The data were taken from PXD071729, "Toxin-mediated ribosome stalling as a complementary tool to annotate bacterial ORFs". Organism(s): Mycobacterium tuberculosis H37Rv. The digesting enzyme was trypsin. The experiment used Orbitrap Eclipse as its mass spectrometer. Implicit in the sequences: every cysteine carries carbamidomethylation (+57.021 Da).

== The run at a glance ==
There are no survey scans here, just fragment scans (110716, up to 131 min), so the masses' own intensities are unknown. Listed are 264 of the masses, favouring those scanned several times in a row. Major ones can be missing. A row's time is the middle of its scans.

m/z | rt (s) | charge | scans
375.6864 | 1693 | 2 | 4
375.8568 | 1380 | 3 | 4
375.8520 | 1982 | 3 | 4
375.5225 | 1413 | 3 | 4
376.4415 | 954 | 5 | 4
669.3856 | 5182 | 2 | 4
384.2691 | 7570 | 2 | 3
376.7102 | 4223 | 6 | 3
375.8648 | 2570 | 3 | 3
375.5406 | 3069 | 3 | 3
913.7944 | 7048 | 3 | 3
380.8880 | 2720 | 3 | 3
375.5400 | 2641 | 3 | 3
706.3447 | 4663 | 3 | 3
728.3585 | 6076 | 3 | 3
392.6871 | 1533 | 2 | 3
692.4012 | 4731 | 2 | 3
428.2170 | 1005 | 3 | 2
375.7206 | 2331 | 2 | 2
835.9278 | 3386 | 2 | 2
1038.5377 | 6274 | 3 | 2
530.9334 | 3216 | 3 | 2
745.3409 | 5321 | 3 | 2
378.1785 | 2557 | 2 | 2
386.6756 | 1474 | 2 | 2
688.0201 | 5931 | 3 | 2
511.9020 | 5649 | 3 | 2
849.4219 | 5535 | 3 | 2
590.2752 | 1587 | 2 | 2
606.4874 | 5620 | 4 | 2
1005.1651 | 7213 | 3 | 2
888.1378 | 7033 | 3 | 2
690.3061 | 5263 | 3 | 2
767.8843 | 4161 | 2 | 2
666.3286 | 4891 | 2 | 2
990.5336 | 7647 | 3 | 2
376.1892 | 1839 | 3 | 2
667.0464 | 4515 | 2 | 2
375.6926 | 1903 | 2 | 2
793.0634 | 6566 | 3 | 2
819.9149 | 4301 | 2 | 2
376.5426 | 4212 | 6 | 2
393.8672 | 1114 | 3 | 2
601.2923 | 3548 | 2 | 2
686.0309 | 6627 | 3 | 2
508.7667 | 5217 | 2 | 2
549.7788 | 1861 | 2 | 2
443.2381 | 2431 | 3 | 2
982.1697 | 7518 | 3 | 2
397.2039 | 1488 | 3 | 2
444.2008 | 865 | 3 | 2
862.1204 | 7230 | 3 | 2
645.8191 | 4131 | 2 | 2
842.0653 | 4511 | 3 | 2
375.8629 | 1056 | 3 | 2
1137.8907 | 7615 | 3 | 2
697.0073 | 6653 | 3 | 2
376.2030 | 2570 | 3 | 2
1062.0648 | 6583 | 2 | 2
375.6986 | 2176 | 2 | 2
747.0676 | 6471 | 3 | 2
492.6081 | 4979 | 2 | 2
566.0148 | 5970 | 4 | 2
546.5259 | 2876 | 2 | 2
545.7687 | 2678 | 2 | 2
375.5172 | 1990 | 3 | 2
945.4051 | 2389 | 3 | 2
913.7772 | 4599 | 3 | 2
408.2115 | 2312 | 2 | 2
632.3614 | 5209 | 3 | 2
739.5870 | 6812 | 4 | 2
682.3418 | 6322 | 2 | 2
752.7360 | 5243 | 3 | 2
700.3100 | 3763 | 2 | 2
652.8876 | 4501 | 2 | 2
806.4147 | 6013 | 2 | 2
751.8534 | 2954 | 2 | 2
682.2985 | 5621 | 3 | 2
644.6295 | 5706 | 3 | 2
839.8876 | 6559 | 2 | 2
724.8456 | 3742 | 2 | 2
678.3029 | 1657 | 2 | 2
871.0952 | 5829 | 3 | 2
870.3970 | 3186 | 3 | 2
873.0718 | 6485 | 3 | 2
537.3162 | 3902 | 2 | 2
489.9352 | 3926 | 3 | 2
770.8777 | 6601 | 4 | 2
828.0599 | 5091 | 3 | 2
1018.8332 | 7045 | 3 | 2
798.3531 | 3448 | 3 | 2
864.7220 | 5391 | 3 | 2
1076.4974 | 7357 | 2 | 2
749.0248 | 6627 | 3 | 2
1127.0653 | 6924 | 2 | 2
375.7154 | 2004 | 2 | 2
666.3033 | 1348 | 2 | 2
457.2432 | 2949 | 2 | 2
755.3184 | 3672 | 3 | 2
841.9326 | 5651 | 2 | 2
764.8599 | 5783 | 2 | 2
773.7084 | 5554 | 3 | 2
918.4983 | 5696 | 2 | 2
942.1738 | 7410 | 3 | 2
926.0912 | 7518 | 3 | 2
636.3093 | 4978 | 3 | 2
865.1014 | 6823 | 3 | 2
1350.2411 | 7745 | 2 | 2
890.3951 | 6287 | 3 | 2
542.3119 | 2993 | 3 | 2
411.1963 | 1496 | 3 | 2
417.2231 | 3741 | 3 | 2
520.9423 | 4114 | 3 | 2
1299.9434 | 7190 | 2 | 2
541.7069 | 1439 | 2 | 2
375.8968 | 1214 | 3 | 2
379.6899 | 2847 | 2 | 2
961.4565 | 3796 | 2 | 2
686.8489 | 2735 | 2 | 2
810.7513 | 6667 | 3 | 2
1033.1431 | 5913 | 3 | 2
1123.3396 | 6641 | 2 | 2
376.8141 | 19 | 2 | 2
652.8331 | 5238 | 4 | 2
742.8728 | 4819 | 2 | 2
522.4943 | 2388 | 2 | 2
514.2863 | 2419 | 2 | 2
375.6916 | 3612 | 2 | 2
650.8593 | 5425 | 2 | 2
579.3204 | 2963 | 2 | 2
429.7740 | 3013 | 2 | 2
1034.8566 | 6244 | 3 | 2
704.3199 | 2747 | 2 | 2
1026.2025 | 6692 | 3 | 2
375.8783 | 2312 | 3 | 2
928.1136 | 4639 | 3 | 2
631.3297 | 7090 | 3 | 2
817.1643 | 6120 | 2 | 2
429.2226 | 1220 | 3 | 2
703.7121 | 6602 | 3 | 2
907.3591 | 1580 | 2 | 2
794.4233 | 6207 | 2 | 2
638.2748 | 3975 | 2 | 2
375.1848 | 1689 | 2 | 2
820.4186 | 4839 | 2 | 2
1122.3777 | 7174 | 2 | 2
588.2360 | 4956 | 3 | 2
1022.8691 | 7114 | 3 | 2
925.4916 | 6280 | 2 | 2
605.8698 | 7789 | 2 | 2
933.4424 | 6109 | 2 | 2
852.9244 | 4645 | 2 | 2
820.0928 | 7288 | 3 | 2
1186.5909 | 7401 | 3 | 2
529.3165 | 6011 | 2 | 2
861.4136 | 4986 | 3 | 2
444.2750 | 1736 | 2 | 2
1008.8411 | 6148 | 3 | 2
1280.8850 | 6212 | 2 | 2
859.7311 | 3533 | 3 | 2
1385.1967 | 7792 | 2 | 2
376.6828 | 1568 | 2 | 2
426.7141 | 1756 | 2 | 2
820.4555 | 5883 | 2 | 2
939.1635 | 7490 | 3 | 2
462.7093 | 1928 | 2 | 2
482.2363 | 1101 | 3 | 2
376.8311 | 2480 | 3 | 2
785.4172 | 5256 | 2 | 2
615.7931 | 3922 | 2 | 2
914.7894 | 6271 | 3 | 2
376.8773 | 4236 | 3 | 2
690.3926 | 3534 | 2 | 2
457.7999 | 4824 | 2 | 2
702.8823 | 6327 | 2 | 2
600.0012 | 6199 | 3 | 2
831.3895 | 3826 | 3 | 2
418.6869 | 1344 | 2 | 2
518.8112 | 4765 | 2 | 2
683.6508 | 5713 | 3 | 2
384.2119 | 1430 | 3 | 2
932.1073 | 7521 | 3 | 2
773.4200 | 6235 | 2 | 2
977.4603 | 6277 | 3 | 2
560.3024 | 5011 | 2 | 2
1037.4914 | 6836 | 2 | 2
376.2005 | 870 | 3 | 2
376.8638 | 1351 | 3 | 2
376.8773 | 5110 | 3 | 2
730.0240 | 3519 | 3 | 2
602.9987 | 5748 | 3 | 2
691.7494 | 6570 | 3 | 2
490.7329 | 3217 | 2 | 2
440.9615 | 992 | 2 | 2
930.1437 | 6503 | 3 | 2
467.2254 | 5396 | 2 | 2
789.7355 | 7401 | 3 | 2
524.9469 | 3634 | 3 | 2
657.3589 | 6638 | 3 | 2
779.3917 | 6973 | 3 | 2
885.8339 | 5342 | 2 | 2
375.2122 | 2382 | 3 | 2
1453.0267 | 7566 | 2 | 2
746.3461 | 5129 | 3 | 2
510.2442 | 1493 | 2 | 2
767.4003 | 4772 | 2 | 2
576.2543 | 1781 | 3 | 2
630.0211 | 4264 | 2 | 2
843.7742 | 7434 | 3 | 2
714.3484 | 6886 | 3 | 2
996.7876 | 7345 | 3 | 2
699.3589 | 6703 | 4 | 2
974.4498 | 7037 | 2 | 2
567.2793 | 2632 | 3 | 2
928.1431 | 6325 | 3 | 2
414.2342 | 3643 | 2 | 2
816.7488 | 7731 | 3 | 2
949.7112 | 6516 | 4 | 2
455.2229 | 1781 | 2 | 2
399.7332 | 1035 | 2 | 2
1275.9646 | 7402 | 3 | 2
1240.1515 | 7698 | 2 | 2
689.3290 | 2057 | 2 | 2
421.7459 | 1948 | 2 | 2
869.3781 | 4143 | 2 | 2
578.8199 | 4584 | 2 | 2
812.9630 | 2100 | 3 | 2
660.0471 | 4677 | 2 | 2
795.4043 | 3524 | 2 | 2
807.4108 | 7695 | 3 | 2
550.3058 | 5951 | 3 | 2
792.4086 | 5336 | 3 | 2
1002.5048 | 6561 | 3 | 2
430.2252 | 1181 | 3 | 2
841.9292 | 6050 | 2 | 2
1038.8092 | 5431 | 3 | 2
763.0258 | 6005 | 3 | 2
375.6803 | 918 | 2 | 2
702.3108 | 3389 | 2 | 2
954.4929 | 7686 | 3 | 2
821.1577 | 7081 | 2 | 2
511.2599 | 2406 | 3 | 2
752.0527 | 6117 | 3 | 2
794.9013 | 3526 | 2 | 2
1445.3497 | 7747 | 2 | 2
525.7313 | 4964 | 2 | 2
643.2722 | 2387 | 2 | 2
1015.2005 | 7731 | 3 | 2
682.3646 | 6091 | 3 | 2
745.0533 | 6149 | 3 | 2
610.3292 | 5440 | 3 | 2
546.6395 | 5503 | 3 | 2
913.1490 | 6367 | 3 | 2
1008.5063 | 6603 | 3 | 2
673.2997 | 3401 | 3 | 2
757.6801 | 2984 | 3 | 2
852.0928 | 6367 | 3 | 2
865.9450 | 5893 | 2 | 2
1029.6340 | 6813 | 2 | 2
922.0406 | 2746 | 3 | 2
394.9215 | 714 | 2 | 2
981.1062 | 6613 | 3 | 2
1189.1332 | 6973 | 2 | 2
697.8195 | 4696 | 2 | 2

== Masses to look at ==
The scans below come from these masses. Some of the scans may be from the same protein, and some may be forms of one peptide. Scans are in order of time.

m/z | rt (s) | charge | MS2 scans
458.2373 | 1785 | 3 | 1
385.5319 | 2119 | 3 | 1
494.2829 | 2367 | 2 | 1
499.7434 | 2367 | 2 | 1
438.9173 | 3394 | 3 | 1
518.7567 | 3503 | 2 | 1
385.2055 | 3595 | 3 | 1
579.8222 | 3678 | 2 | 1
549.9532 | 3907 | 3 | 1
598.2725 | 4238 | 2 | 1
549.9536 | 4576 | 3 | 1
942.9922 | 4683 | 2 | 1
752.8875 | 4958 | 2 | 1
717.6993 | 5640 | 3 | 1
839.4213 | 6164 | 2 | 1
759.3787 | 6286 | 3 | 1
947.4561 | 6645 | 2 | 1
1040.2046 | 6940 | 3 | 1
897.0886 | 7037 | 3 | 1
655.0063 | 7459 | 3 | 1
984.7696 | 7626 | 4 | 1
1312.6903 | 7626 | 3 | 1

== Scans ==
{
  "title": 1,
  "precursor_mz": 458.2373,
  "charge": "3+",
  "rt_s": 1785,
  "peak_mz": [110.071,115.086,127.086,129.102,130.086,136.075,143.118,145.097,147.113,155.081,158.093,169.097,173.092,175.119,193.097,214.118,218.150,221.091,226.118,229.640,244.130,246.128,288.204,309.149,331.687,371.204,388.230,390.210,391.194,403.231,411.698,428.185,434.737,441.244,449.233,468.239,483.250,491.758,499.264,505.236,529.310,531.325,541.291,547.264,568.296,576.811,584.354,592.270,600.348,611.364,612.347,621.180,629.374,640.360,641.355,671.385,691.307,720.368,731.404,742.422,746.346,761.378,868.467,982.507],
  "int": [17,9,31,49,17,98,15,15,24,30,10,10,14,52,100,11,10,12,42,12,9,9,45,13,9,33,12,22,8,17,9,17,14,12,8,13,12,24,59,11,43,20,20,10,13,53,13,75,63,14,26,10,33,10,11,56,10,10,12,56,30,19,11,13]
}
Fragment matches: 193.10 a2; 136.08 imm. Y; 576.81 y10++; 129.10 y1-H2O; 491.76 y8++; 147.11 y1; 541.29 y9++; 130.09 y1-NH3; 110.07 imm. H; 434.74 y7++; 568.30 y10-NH3++; 982.51 y8; 731.40 y6; 483.25 y8-NH3++; 221.09 b2; 505.24 b5; 868.47 y7; 218.15 y2; 391.19 b4
Putative peptide: GYAVNHDRELAK
Est. probability: 99%
Likely also present: ATAAAAPSVR [z=2] - 173.09 b2; 175.12 y1; 244.13 b3; 529.31 y5; 600.35 y6; 671.39 y7; 742.42 y8

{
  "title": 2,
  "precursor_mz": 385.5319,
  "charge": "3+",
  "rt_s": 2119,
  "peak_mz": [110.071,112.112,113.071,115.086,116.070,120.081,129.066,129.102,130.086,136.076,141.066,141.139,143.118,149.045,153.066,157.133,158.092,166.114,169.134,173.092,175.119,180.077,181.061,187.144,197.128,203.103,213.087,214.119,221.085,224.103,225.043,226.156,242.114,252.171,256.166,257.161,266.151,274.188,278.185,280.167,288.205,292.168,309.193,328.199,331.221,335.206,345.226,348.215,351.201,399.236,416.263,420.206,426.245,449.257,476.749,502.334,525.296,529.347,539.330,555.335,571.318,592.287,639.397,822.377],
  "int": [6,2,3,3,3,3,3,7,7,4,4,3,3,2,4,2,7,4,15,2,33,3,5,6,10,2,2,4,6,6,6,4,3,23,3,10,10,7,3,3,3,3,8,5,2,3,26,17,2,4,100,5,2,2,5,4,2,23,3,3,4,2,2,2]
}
Fragment matches: 175.12 y1; 158.09 y1-NH3; 420.21 y6++; 476.75 y7++; 166.11 y2++; 136.08 imm. Y; 203.10 b2; 331.22 y2; 592.29 y4-NH3; 822.38 y6-NH3
Putative peptide: TTLTEYDRR
Est. probability: 90%

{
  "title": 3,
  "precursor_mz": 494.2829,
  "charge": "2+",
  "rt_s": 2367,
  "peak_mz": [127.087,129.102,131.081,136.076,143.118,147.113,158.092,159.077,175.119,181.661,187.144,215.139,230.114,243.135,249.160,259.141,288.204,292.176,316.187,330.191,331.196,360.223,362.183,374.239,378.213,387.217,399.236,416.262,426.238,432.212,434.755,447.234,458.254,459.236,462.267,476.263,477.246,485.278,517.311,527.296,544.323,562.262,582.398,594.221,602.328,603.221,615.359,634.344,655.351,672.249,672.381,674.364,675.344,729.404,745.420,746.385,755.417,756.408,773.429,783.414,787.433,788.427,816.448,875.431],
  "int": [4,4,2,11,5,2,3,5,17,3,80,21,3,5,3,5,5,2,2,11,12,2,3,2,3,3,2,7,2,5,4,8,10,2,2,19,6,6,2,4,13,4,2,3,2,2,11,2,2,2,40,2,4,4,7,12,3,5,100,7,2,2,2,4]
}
Fragment matches: 773.43 y7; 187.14 a2; 672.38 y6; 215.14 b2; 175.12 y1; 544.32 y4; 615.36 y5; 416.26 y3; 485.28 precursor-H2O++; 159.08 TG internal; 288.20 y2; 756.41 y7-NH3; 434.76 y8-H2O++; 527.30 y4-NH3; 387.22 y7++; 755.42 y7-H2O; 378.21 y7-H2O++; 158.09 y1-NH3; 230.11 TGA internal; 399.24 y3-NH3; 655.35 y6-NH3; 426.24 b5-H2O; 131.08 TG-CO internal; 316.19 b3
Putative peptide: TLTGAQQLR
Est. probability: 99%

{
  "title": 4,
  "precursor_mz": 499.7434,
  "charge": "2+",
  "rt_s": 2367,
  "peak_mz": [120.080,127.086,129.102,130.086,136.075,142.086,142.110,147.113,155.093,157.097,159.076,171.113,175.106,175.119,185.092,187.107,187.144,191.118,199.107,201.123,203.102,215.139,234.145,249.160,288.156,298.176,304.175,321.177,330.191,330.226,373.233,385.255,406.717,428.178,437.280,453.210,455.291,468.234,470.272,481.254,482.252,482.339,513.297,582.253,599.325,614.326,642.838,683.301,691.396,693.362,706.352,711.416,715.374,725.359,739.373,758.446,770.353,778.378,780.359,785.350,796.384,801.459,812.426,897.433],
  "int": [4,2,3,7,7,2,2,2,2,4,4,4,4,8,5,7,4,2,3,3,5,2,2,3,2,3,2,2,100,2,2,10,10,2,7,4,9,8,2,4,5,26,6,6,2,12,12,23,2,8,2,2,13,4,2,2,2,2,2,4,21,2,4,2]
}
Fragment matches: 683.30 y5; 796.38 y6; 175.12 y1; 136.08 imm. Y; 582.25 y4; 203.10 b2; 185.09 b2-H2O; 453.21 y3; 175.11 a2; 298.18 b3-H2O; 778.38 y6-H2O; 897.43 y7
Putative peptide: TTLTEYDR
Est. probability: 99%
Likely also present: DAPTGGDPLR [z=2] - 385.26 y3; 614.33 y6; 715.37 y7; 812.43 y8

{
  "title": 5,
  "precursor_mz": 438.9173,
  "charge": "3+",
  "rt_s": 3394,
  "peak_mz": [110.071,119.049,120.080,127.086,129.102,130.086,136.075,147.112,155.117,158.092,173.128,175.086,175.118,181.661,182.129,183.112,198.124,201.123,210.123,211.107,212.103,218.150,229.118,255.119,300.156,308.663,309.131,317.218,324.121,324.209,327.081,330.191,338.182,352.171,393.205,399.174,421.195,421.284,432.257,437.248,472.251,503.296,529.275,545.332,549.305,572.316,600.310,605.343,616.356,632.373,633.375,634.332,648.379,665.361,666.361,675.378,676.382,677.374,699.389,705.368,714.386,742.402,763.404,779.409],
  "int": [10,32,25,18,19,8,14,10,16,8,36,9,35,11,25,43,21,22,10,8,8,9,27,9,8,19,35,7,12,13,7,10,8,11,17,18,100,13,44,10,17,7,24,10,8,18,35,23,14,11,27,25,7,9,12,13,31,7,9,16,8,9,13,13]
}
Fragment matches: 600.31 b6; 120.08 b2-NH3++; 529.28 b5; 201.12 y2-NH3; 129.10 y1-H2O; 572.32 a6; 472.25 b4; 616.36 y6; 545.33 y5; 147.11 y1; 218.15 y2; 699.39 b7; 130.09 y1-NH3; 549.31 b11++; 317.22 y3
Putative peptide: RVTDGAVADIVAK
Est. probability: 99%

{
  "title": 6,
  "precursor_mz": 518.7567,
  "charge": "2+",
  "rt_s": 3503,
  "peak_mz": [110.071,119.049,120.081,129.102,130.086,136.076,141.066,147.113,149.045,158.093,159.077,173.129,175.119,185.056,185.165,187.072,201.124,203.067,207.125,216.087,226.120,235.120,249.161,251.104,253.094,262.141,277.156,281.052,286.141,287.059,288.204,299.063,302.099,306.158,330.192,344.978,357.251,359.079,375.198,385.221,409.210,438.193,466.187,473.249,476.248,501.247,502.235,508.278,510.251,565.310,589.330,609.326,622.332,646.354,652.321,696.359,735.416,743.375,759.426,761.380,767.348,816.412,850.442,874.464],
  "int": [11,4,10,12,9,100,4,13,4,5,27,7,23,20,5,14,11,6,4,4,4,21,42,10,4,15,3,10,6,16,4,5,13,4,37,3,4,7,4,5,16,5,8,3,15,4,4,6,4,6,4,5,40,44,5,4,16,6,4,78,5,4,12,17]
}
Fragment matches: 136.08 imm. Y; 622.33 y5; 159.08 a2; 175.12 y1; 735.42 y6; 187.07 b2; 302.10 b3; 850.44 y7; 565.31 y4; 286.14 DLG internal; 385.22 y3-NH3; 158.09 y1-NH3; 288.20 y2
Putative peptide: DADLGYNLR
Est. probability: 99%
Likely also present: YLDGLTAER [z=2] - 277.16 b2; 375.20 y3; 476.25 y4; 589.33 y5; 646.35 y6; 761.38 y7; 874.46 y8

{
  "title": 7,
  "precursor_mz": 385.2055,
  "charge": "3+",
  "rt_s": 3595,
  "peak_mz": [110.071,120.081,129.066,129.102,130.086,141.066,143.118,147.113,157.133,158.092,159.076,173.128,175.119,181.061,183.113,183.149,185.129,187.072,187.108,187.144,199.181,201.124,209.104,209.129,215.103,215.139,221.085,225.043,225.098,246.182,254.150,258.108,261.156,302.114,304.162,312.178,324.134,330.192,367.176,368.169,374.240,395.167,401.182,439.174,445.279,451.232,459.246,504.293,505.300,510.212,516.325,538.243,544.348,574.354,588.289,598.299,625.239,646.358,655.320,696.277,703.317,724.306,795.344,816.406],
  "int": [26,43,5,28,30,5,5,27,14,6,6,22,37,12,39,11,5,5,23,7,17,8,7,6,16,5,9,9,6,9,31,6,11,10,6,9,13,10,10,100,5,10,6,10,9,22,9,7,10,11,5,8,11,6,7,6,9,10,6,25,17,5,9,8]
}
Fragment matches: 130.09 y1-NH3; 129.10 y1-H2O; 147.11 y1; 110.07 imm. H; 173.13 y3++; 157.13 a2; 646.36 y5; 246.18 y2; 185.13 b2
Putative peptide: LADAHWDVVK
Est. probability: 99%
Likely also present: QNPLDEFHR [z=3] - 175.12 y1; 312.18 y2; 459.25 y3; 588.29 y4; 703.32 y5; 816.41 y6

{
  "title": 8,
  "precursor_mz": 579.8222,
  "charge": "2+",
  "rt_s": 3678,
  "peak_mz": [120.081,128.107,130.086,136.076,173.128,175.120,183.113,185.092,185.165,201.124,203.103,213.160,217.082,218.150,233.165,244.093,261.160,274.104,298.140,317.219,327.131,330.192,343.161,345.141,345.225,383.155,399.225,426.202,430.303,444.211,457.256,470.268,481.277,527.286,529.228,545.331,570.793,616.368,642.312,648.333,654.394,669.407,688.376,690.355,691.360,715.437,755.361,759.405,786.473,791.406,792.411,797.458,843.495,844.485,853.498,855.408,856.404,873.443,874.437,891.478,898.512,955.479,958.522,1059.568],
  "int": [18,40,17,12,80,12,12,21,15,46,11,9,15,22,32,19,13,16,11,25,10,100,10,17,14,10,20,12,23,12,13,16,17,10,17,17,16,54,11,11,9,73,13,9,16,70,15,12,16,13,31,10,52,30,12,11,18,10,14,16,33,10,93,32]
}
Relative to scan 5, this peptide measures about 156.10 Da lighter. Shared peaks include scan 5's y2, y3, y5 and y6. Shifted by that mass: that scan's b6 to 444.21 (b5 here).
Fragment matches: 958.52 y10; 173.13 a2; 715.44 y7; 616.37 y6; 843.50 y9; 201.12 b2; 1059.57 y11; 317.22 y3; 430.30 y4; 218.15 y2; 399.23 VADI internal; 244.09 DGA internal; 545.33 y5; 345.14 TDGA internal; 130.09 y1-NH3; 786.47 y8; 274.10 TDG internal; 185.17 IV-CO internal; 217.08 TD internal; 444.21 b5; 426.20 b5-H2O; 183.11 b2-H2O; 298.14 b3-H2O; 343.16 DGAV internal; 213.16 IV internal
Putative peptide: VTDGAVADIVAK
Est. probability: 99%

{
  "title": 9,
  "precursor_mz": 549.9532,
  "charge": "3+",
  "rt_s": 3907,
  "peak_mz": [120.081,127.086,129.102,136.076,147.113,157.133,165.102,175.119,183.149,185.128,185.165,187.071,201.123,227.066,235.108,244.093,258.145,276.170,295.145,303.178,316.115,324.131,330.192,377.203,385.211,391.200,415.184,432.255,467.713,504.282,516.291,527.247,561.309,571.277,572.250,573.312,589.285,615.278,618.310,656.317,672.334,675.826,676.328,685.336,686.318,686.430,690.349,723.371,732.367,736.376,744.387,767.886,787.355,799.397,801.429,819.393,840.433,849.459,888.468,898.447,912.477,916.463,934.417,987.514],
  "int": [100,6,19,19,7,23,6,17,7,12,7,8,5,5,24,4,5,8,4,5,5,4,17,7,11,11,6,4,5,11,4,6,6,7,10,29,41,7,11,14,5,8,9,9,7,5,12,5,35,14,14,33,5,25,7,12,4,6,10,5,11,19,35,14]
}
Fragment matches: 732.37 y12++; 767.89 y13++; 573.31 y5; 799.40 b7; 157.13 a2; 136.08 imm. Y; 175.12 y1; 736.38 y6; 185.13 b2; 912.48 b8; 618.31 y10++; 391.20 b7-H2O++; 676.33 y11++ M+1; 675.83 y11++; 276.17 b5-H2O++; 849.46 y7; 303.18 y2; 516.29 y4
Putative peptide: LAIDRDDLYGNVQR
Est. probability: 99%

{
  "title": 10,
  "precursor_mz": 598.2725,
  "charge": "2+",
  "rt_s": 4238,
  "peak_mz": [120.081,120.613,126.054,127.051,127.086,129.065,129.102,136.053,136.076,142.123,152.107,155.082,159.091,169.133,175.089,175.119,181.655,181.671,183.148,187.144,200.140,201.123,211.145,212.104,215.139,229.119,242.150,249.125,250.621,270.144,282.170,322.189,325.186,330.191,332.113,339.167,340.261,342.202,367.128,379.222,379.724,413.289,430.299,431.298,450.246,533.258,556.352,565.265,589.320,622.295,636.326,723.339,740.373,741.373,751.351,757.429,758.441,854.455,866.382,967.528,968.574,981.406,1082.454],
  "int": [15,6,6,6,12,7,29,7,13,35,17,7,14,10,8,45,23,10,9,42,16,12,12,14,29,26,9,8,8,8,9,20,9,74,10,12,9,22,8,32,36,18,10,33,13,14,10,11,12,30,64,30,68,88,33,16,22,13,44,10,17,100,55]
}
Fragment matches: 981.41 y7; 636.33 y4; 1082.45 y8; 175.12 y1; 866.38 y6; 187.14 a2; 751.35 y5; 215.14 b2; 322.19 y2; 120.08 imm. F; 159.09 imm. W; 450.25 y3
Putative peptide: LTDDDWQFR
Est. probability: 99%

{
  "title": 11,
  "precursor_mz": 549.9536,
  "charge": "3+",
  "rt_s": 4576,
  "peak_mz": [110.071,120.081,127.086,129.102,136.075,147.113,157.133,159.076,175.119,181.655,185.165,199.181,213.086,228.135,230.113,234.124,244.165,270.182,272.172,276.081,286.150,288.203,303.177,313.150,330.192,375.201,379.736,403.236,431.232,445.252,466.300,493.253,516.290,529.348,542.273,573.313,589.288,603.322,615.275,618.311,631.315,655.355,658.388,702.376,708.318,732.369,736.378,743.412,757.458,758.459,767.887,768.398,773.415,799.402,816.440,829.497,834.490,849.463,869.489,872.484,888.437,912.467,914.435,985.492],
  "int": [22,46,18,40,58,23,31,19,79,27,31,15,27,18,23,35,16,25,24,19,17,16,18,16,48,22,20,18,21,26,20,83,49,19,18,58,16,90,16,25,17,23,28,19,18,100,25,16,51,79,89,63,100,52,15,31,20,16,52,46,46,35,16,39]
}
Same precursor as scan 9, but 11 min later. Shared peaks include scan 9's y2, y4, y5, y6, y7, y10++, y12++ and y13++.
Fragment matches: 732.37 y12++; 767.89 y13++; 175.12 y1; 136.08 imm. Y; 573.31 y5; 799.40 b7; 516.29 y4; 912.47 b8; 157.13 a2; 618.31 y10++; 736.38 y6; 303.18 y2; 286.15 y2-NH3; 849.46 y7
Putative peptide: LAIDRDDLYGNVQR
Est. probability: 99%

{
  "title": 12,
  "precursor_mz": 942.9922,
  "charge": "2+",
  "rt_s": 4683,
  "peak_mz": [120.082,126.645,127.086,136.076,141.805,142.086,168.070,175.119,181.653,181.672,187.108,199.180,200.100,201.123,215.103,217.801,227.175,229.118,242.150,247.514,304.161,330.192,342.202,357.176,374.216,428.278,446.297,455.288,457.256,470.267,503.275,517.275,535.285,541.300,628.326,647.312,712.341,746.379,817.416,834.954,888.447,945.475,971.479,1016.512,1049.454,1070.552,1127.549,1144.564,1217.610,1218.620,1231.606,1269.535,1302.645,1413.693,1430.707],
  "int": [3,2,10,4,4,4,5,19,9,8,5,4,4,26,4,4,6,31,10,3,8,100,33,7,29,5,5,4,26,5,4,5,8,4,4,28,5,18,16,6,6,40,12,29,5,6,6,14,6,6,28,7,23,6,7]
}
Fragment matches: 945.48 y10; 342.20 b3; 229.12 b2; 374.22 y3; 1016.51 y11; 1231.61 y13; 647.31 y6; 201.12 a2; 1302.65 y14; 175.12 y1; 746.38 y7; 817.42 y8; 1144.56 y12; 242.15 IQ internal; 1430.71 y15; 227.18 LI internal; 1127.55 y12-NH3; 888.45 y9; 199.18 LI-CO internal; 455.29 b4
Putative peptide: DLIIQASQAGAAVGTDAQR
Est. probability: 99%

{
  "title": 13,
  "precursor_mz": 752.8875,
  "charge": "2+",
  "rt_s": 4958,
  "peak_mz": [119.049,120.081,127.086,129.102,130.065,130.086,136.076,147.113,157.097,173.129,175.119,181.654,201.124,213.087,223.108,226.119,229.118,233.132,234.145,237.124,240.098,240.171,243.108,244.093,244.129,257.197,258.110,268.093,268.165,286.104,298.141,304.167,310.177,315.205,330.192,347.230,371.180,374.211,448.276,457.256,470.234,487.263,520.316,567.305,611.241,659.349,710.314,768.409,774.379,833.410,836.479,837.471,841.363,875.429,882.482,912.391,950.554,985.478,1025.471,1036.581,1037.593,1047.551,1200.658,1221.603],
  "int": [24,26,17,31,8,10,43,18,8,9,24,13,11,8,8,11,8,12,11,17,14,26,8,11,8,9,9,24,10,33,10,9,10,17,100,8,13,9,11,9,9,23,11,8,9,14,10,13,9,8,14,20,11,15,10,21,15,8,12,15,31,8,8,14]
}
Fragment matches: 129.10 a2; 147.11 y1; 226.12 b3-H2O; 130.09 y1-NH3; 244.13 b3; 157.10 b2; 567.31 b6-H2O
Putative peptide: GVSLVENLM[+15.9949]GDAVGK
Est. probability: 60%

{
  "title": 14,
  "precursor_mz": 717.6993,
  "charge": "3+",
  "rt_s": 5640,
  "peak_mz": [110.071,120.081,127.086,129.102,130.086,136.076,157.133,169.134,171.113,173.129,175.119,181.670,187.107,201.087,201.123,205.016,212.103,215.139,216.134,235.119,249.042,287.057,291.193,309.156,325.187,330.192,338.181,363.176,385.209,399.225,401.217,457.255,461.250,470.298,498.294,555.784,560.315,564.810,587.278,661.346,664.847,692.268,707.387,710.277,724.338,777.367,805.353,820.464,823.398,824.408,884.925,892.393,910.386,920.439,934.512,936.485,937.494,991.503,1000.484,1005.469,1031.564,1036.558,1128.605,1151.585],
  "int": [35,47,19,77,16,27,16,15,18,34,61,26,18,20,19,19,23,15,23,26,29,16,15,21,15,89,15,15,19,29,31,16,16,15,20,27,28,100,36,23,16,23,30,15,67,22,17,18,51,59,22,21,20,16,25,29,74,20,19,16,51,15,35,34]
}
Fragment matches: 564.81 y10++; 175.12 y1; 1031.56 y9; 120.08 imm. F; 1128.61 y10; 110.07 imm. H; 173.13 a2; 707.39 y6; 560.32 y5; 934.51 y8; 309.16 PPN internal; 910.39 b9; 201.12 b2; 820.46 y7; 805.35 b8-H2O; 1005.47 b10-H2O; 461.25 y4; 325.19 PNL internal
Putative peptide: SIPHSGEDSIPPNLFVSAQR
Est. probability: 99%
Likely also present: LGLDVLVHGEPER [z=2] - 171.11 b2; 399.23 b4; 401.22 y3; 498.29 b5; 587.28 y5; 724.34 y6; 936.49 y8

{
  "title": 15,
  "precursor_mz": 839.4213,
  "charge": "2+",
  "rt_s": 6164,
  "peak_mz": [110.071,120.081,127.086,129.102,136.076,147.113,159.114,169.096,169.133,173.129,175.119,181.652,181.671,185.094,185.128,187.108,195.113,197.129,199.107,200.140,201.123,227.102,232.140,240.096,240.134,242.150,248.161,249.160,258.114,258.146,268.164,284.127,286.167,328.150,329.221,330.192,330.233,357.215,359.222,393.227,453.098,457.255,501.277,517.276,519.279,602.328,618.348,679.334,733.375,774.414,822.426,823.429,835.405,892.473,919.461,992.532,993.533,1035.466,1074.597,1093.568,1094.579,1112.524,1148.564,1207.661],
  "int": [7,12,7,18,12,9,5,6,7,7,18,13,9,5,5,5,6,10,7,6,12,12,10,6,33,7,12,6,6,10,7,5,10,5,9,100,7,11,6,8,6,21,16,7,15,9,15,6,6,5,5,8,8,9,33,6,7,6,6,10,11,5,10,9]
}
Fragment matches: 919.46 y7; 175.12 y1; 501.28 y4; 201.12 b2; 602.33 y5; 173.13 a2; 733.38 y6
Putative peptide: ISISELDWMTPQTR isolated at M+1
Est. probability: 90%

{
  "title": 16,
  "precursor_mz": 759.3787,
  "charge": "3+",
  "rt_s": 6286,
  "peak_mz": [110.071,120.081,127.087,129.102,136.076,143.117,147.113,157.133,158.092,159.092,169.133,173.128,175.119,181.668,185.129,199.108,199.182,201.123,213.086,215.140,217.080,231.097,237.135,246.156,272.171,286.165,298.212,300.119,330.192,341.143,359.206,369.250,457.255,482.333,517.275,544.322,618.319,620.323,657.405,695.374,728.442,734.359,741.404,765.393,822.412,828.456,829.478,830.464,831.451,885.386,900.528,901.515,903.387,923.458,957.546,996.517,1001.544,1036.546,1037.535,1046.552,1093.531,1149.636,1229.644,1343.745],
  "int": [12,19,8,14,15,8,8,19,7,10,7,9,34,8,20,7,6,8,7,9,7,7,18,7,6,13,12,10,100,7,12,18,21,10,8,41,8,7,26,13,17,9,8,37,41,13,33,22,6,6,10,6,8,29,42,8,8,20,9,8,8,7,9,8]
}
Fragment matches: 957.55 y11; 544.32 y6; 175.12 y1; 657.41 y7; 728.44 y8; 900.53 y10; 159.09 imm. W; 903.39 b8; 217.08 b2; 158.09 y1-NH3; 246.16 y2
Putative peptide: TDNDSWAITESVGATALGVAAAR
Est. probability: 90%

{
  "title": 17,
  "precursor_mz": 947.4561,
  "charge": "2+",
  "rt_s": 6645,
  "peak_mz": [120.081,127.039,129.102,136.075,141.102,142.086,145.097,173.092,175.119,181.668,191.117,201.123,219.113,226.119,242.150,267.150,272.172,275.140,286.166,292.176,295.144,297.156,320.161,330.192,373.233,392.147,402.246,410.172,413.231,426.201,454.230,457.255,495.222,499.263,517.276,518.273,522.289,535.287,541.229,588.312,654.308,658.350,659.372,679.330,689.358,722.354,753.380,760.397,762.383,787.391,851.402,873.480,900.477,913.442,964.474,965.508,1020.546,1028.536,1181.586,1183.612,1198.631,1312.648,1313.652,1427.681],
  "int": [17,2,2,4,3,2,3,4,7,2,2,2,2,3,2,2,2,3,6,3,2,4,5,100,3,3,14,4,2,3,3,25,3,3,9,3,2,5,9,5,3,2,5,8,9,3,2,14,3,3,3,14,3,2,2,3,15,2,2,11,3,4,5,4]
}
Fragment matches: 120.08 imm. F; 1020.55 y10; 760.40 y8; 402.25 y4; 873.48 y9; 1183.61 y11; 689.36 y7; 517.28 y5; 175.12 y1; 320.16 b3; 1313.65 y12 M+1; 588.31 y6; 1427.68 y13; 173.09 b2; 1312.65 y12; 410.17 FFD internal; 136.08 imm. Y; 499.26 y5-H2O; 145.10 a2; 392.15 FDE internal
Putative peptide: TAFFDEYFLATADAGVR
Est. probability: 99%

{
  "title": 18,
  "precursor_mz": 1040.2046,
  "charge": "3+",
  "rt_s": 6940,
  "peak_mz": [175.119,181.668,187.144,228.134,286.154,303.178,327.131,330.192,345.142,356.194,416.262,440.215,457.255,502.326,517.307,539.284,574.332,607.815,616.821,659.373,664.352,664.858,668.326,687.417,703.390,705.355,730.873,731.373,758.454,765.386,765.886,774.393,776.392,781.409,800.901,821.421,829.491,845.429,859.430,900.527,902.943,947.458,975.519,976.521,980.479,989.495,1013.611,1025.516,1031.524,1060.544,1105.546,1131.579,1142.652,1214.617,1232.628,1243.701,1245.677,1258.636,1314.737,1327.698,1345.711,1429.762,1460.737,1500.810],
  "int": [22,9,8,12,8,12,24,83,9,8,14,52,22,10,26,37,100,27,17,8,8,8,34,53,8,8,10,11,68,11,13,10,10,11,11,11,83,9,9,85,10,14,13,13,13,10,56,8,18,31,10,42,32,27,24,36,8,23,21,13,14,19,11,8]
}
Fragment matches: 574.33 y5; 900.53 y9; 829.49 y8; 758.45 y7; 1013.61 y10; 687.42 y6; 1131.58 b11; 1243.70 y12; 1142.65 y11; 1060.54 b10; 1214.62 b12-H2O; 607.82 b12-H2O++; 517.31 y4; 1232.63 b12; 175.12 y1; 1314.74 y13; 1429.76 y14; 616.82 b12++; 1345.71 b13; 416.26 y3; 947.46 b9; 1327.70 b13-H2O; 765.89 b15-H2O++ M+1; 303.18 y2; 228.13 b3; 821.42 y17-NH3++; 765.39 b15-H2O++; 731.37 b14++ M+1; 800.90 b16-H2O++; 1460.74 b14; 774.39 b15++; 730.87 b14++; 902.94 b18++; 345.14 DSAA internal; 845.43 b17++; 703.39 b7; 356.19 b4; 664.86 b13-H2O++ M+1; 286.15 y2-NH3; 664.35 b13-H2O++; 1500.81 y15; 705.36 PLHDEL internal
Putative peptide: AGVQPLHDELATIDSAADATELAAALGTLQR
Est. probability: 99%

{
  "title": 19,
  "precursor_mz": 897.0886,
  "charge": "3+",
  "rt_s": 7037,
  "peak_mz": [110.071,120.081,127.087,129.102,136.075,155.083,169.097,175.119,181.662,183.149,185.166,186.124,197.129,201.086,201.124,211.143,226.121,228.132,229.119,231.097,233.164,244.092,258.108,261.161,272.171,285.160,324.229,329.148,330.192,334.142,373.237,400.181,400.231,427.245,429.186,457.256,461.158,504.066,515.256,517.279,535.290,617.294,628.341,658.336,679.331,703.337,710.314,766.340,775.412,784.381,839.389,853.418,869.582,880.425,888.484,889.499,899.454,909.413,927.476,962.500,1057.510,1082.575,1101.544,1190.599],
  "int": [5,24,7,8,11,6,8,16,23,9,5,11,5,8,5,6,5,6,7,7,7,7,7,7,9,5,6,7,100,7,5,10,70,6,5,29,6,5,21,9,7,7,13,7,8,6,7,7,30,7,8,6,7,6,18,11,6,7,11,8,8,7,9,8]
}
Fragment matches: 400.23 y3; 775.41 y6; 120.08 imm. F; 515.26 y4; 888.48 y7; 175.12 y1; 628.34 y5; 186.12 a2; 136.08 imm. Y; 400.18 b4; 1057.51 y9-NH3; 909.41 b8; 334.14 DAF internal; 329.15 b3; 710.31 b6
Putative peptide: NVDAFYQAFDVTEDDALFLDPQR
Est. probability: 90%

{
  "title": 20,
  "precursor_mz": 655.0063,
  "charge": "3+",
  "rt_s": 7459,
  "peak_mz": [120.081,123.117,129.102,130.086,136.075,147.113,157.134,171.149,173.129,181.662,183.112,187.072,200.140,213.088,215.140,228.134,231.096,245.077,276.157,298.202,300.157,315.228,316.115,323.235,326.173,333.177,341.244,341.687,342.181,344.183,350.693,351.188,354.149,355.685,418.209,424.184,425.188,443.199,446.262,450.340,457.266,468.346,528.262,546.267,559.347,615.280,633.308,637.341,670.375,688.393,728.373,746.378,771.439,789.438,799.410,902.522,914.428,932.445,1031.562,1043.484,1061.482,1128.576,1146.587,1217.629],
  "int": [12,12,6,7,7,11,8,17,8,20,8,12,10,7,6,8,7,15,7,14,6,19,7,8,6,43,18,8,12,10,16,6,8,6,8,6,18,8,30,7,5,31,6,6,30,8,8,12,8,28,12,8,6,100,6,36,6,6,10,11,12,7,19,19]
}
Fragment matches: 789.44 y7; 333.18 y3; 902.52 y8; 446.26 y4; 559.35 y5; 688.39 y6; 1217.63 y11; 1146.59 y10; 245.08 DE internal; 1061.48 b9; 187.07 AD internal; 728.37 b6-H2O; 1043.48 b9-H2O; 147.11 y1; 344.18 ELT internal; 1031.56 y9; 200.14 a2; 633.31 b5; 746.38 b6; 615.28 b5-H2O; 670.38 y6-H2O; 418.21 b3; 228.13 b2; 276.16 y2; 213.09 TE-H2O internal; 316.12 ADE internal; 130.09 y1-NH3; 1128.58 y10-H2O; 231.10 TE internal; 528.26 b4-H2O; 300.16 LAD internal; 914.43 b8-H2O; 932.45 b8; 546.27 b4; 215.14 LT internal; 129.10 y1-H2O; 799.41 b7-H2O; 326.17 ELT-H2O internal; 457.27 LTEL internal
Putative peptide: QVW[+3.9949]QSLADELTELLGEK
Est. probability: 90%

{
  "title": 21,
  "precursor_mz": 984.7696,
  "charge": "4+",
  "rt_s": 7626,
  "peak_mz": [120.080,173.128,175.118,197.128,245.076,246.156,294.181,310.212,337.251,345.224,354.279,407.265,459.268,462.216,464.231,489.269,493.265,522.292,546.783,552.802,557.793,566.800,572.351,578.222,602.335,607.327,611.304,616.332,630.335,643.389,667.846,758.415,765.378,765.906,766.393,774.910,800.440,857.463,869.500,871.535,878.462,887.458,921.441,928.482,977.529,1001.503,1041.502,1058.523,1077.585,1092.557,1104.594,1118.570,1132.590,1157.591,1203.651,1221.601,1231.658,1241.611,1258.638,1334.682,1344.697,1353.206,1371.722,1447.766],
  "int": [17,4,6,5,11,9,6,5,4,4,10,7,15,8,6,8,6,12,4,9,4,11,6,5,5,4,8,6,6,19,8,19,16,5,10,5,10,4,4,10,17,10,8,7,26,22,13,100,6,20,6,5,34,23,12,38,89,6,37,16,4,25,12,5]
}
Fragment matches: 1058.52 y10; 1231.66 b13; 1258.64 y12; 1132.59 b12; 1353.21 y25++; 1157.59 y11; 1001.50 y9; 1092.56 y20++; 758.42 y7; 643.39 y6; 120.08 imm. F; 459.27 y4; 1041.50 y10-NH3; 1371.72 y13; 522.29 PPVLD internal; 566.80 b12++; 245.08 DE internal; 887.46 y8; 800.44 b8; 246.16 y2; 407.27 PPVL internal; 630.34 b6; 294.18 VPP internal; 175.12 y1; 1241.61 y12-NH3; 616.33 b13++; 493.27 b11++; 572.35 y5; 1104.59 b22++; 197.13 VP internal; 310.21 PVL internal; 345.22 y3; 1344.70 y25-NH3++; 607.33 b13-H2O++; 857.46 b9; 557.79 b12-H2O++
Putative peptide: GPHPIQGIGAGFVPPVLDQDLVDEIITVGNEDALNVAR
Est. probability: 99%

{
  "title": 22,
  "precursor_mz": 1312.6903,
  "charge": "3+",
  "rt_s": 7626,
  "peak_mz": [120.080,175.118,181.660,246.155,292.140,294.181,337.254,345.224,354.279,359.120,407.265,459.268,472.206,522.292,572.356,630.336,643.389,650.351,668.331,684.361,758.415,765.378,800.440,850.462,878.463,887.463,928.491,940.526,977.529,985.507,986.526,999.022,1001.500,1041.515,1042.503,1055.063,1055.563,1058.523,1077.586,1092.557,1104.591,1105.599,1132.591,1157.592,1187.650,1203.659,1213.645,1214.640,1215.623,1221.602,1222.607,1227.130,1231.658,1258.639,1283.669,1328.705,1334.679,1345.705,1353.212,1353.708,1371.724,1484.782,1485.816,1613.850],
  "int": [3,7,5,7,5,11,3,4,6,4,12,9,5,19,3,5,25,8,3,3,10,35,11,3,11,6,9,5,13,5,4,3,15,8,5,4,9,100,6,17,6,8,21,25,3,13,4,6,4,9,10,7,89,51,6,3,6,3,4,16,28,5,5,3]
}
The same neutral mass as scan 21, at another charge and at about the same time. Shared peaks include that scan's y8, y9, y10, y11, y12, y13, y20++ and y25++.
Fragment matches: 1058.52 y10; 1231.66 b13; 1258.64 y12; 1371.72 y13; 1157.59 y11; 643.39 y6; 1132.59 b12; 522.29 PPVLD internal; 1092.56 y20++; 1353.71 y13-H2O; 1001.50 y9; 1203.66 a13; 407.27 PPVL internal; 294.18 VPP internal; 800.44 b8; 758.42 y7; 459.27 y4; 1055.56 b21++ M+1; 928.49 b10; 650.35 PPVLDQ internal; 175.12 y1; 246.16 y2; 1214.64 b13-NH3; 887.46 y8; 1104.59 b22++; 292.14 b3; 985.51 b11; 472.21 LDQD internal; 630.34 b6; 1353.21 y25++; 1055.06 b21++; 345.22 y3; 1213.65 b13-H2O; 359.12 DQD internal; 1613.85 y15; 572.36 y5; 120.08 imm. F; 1328.71 b14
Putative peptide: GPHPIQGIGAGFVPPVLDQDLVDEIITVGNEDALNVAR
Est. probability: 99%

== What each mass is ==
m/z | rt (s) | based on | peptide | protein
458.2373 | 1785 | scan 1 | GYAVNHDRELAK | zmp1
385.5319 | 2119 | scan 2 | TTLTEYDRR | Rv0495c
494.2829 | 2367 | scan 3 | TLTGAQQLR | zmp1
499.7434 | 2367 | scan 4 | TTLTEYDR | Rv0495c
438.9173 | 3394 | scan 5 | RVTDGAVADIVAK | cysK1
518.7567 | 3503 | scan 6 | DADLGYNLR | zmp1
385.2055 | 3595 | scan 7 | LADAHWDVVK | zmp1
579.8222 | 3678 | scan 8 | VTDGAVADIVAK | cysK1
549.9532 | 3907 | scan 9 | LAIDRDDLYGNVQR | zmp1
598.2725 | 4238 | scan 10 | LTDDDWQFR | Rv0495c
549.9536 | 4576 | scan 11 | LAIDRDDLYGNVQR | zmp1
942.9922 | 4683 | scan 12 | DLIIQASQAGAAVGTDAQR | zmp1
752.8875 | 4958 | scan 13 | GVSLVENLM[+15.9949]GDAVGK (uncertain) | zmp1, if the peptide is right
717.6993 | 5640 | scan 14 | SIPHSGEDSIPPNLFVSAQR | Rv3767c
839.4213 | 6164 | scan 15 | ISISELDWMTPQTR isolated at M+1 | zmp1
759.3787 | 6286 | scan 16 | TDNDSWAITESVGATALGVAAAR | Rv3767c
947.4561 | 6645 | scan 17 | TAFFDEYFLATADAGVR | Rv3767c
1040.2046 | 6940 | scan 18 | AGVQPLHDELATIDSAADATELAAALGTLQR | zmp1
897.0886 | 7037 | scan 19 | NVDAFYQAFDVTEDDALFLDPQR | zmp1
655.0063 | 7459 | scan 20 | QVW[+3.9949]QSLADELTELLGEK | Rv0495c
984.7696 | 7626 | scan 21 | GPHPIQGIGAGFVPPVLDQDLVDEIITVGNEDALNVAR | cysK1
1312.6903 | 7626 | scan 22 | GPHPIQGIGAGFVPPVLDQDLVDEIITVGNEDALNVAR | cysK1

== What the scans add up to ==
- Scans 1, 3, 6, 7, 9, 11, 12, 15, 18 and 19: 9 peptides of Probable zinc metalloprotease Zmp1 (zmp1, I6X8R2). These scans cover residues 61-79, 96-126, 209-218, 221-229, 314-322, 370-383, 409-434 and 635-657 of its 663 residues. Scan 13 may belong here too.
- Scans 2, 4, 10 and 20: 4 peptides of Probable redox regulatory protein Rv0495c (Rv0495c, P9WKU5). These scans cover residues 123-131, 219-227 and 252-268 of its 296 residues.
- Scans 5, 8, 21 and 22: 3 peptides of O-acetylserine sulfhydrylase (cysK1, P9WP55). These scans cover residues 21-33 and 216-253 of its 310 residues.
- Scans 14, 16 and 17: 3 peptides of Putative S-adenosyl-L-methionine-dependent methyltransferase Rv3767c (Rv3767c, P9WFH5). These scans cover residues 4-26, 88-104 and 292-311 of its 314 residues.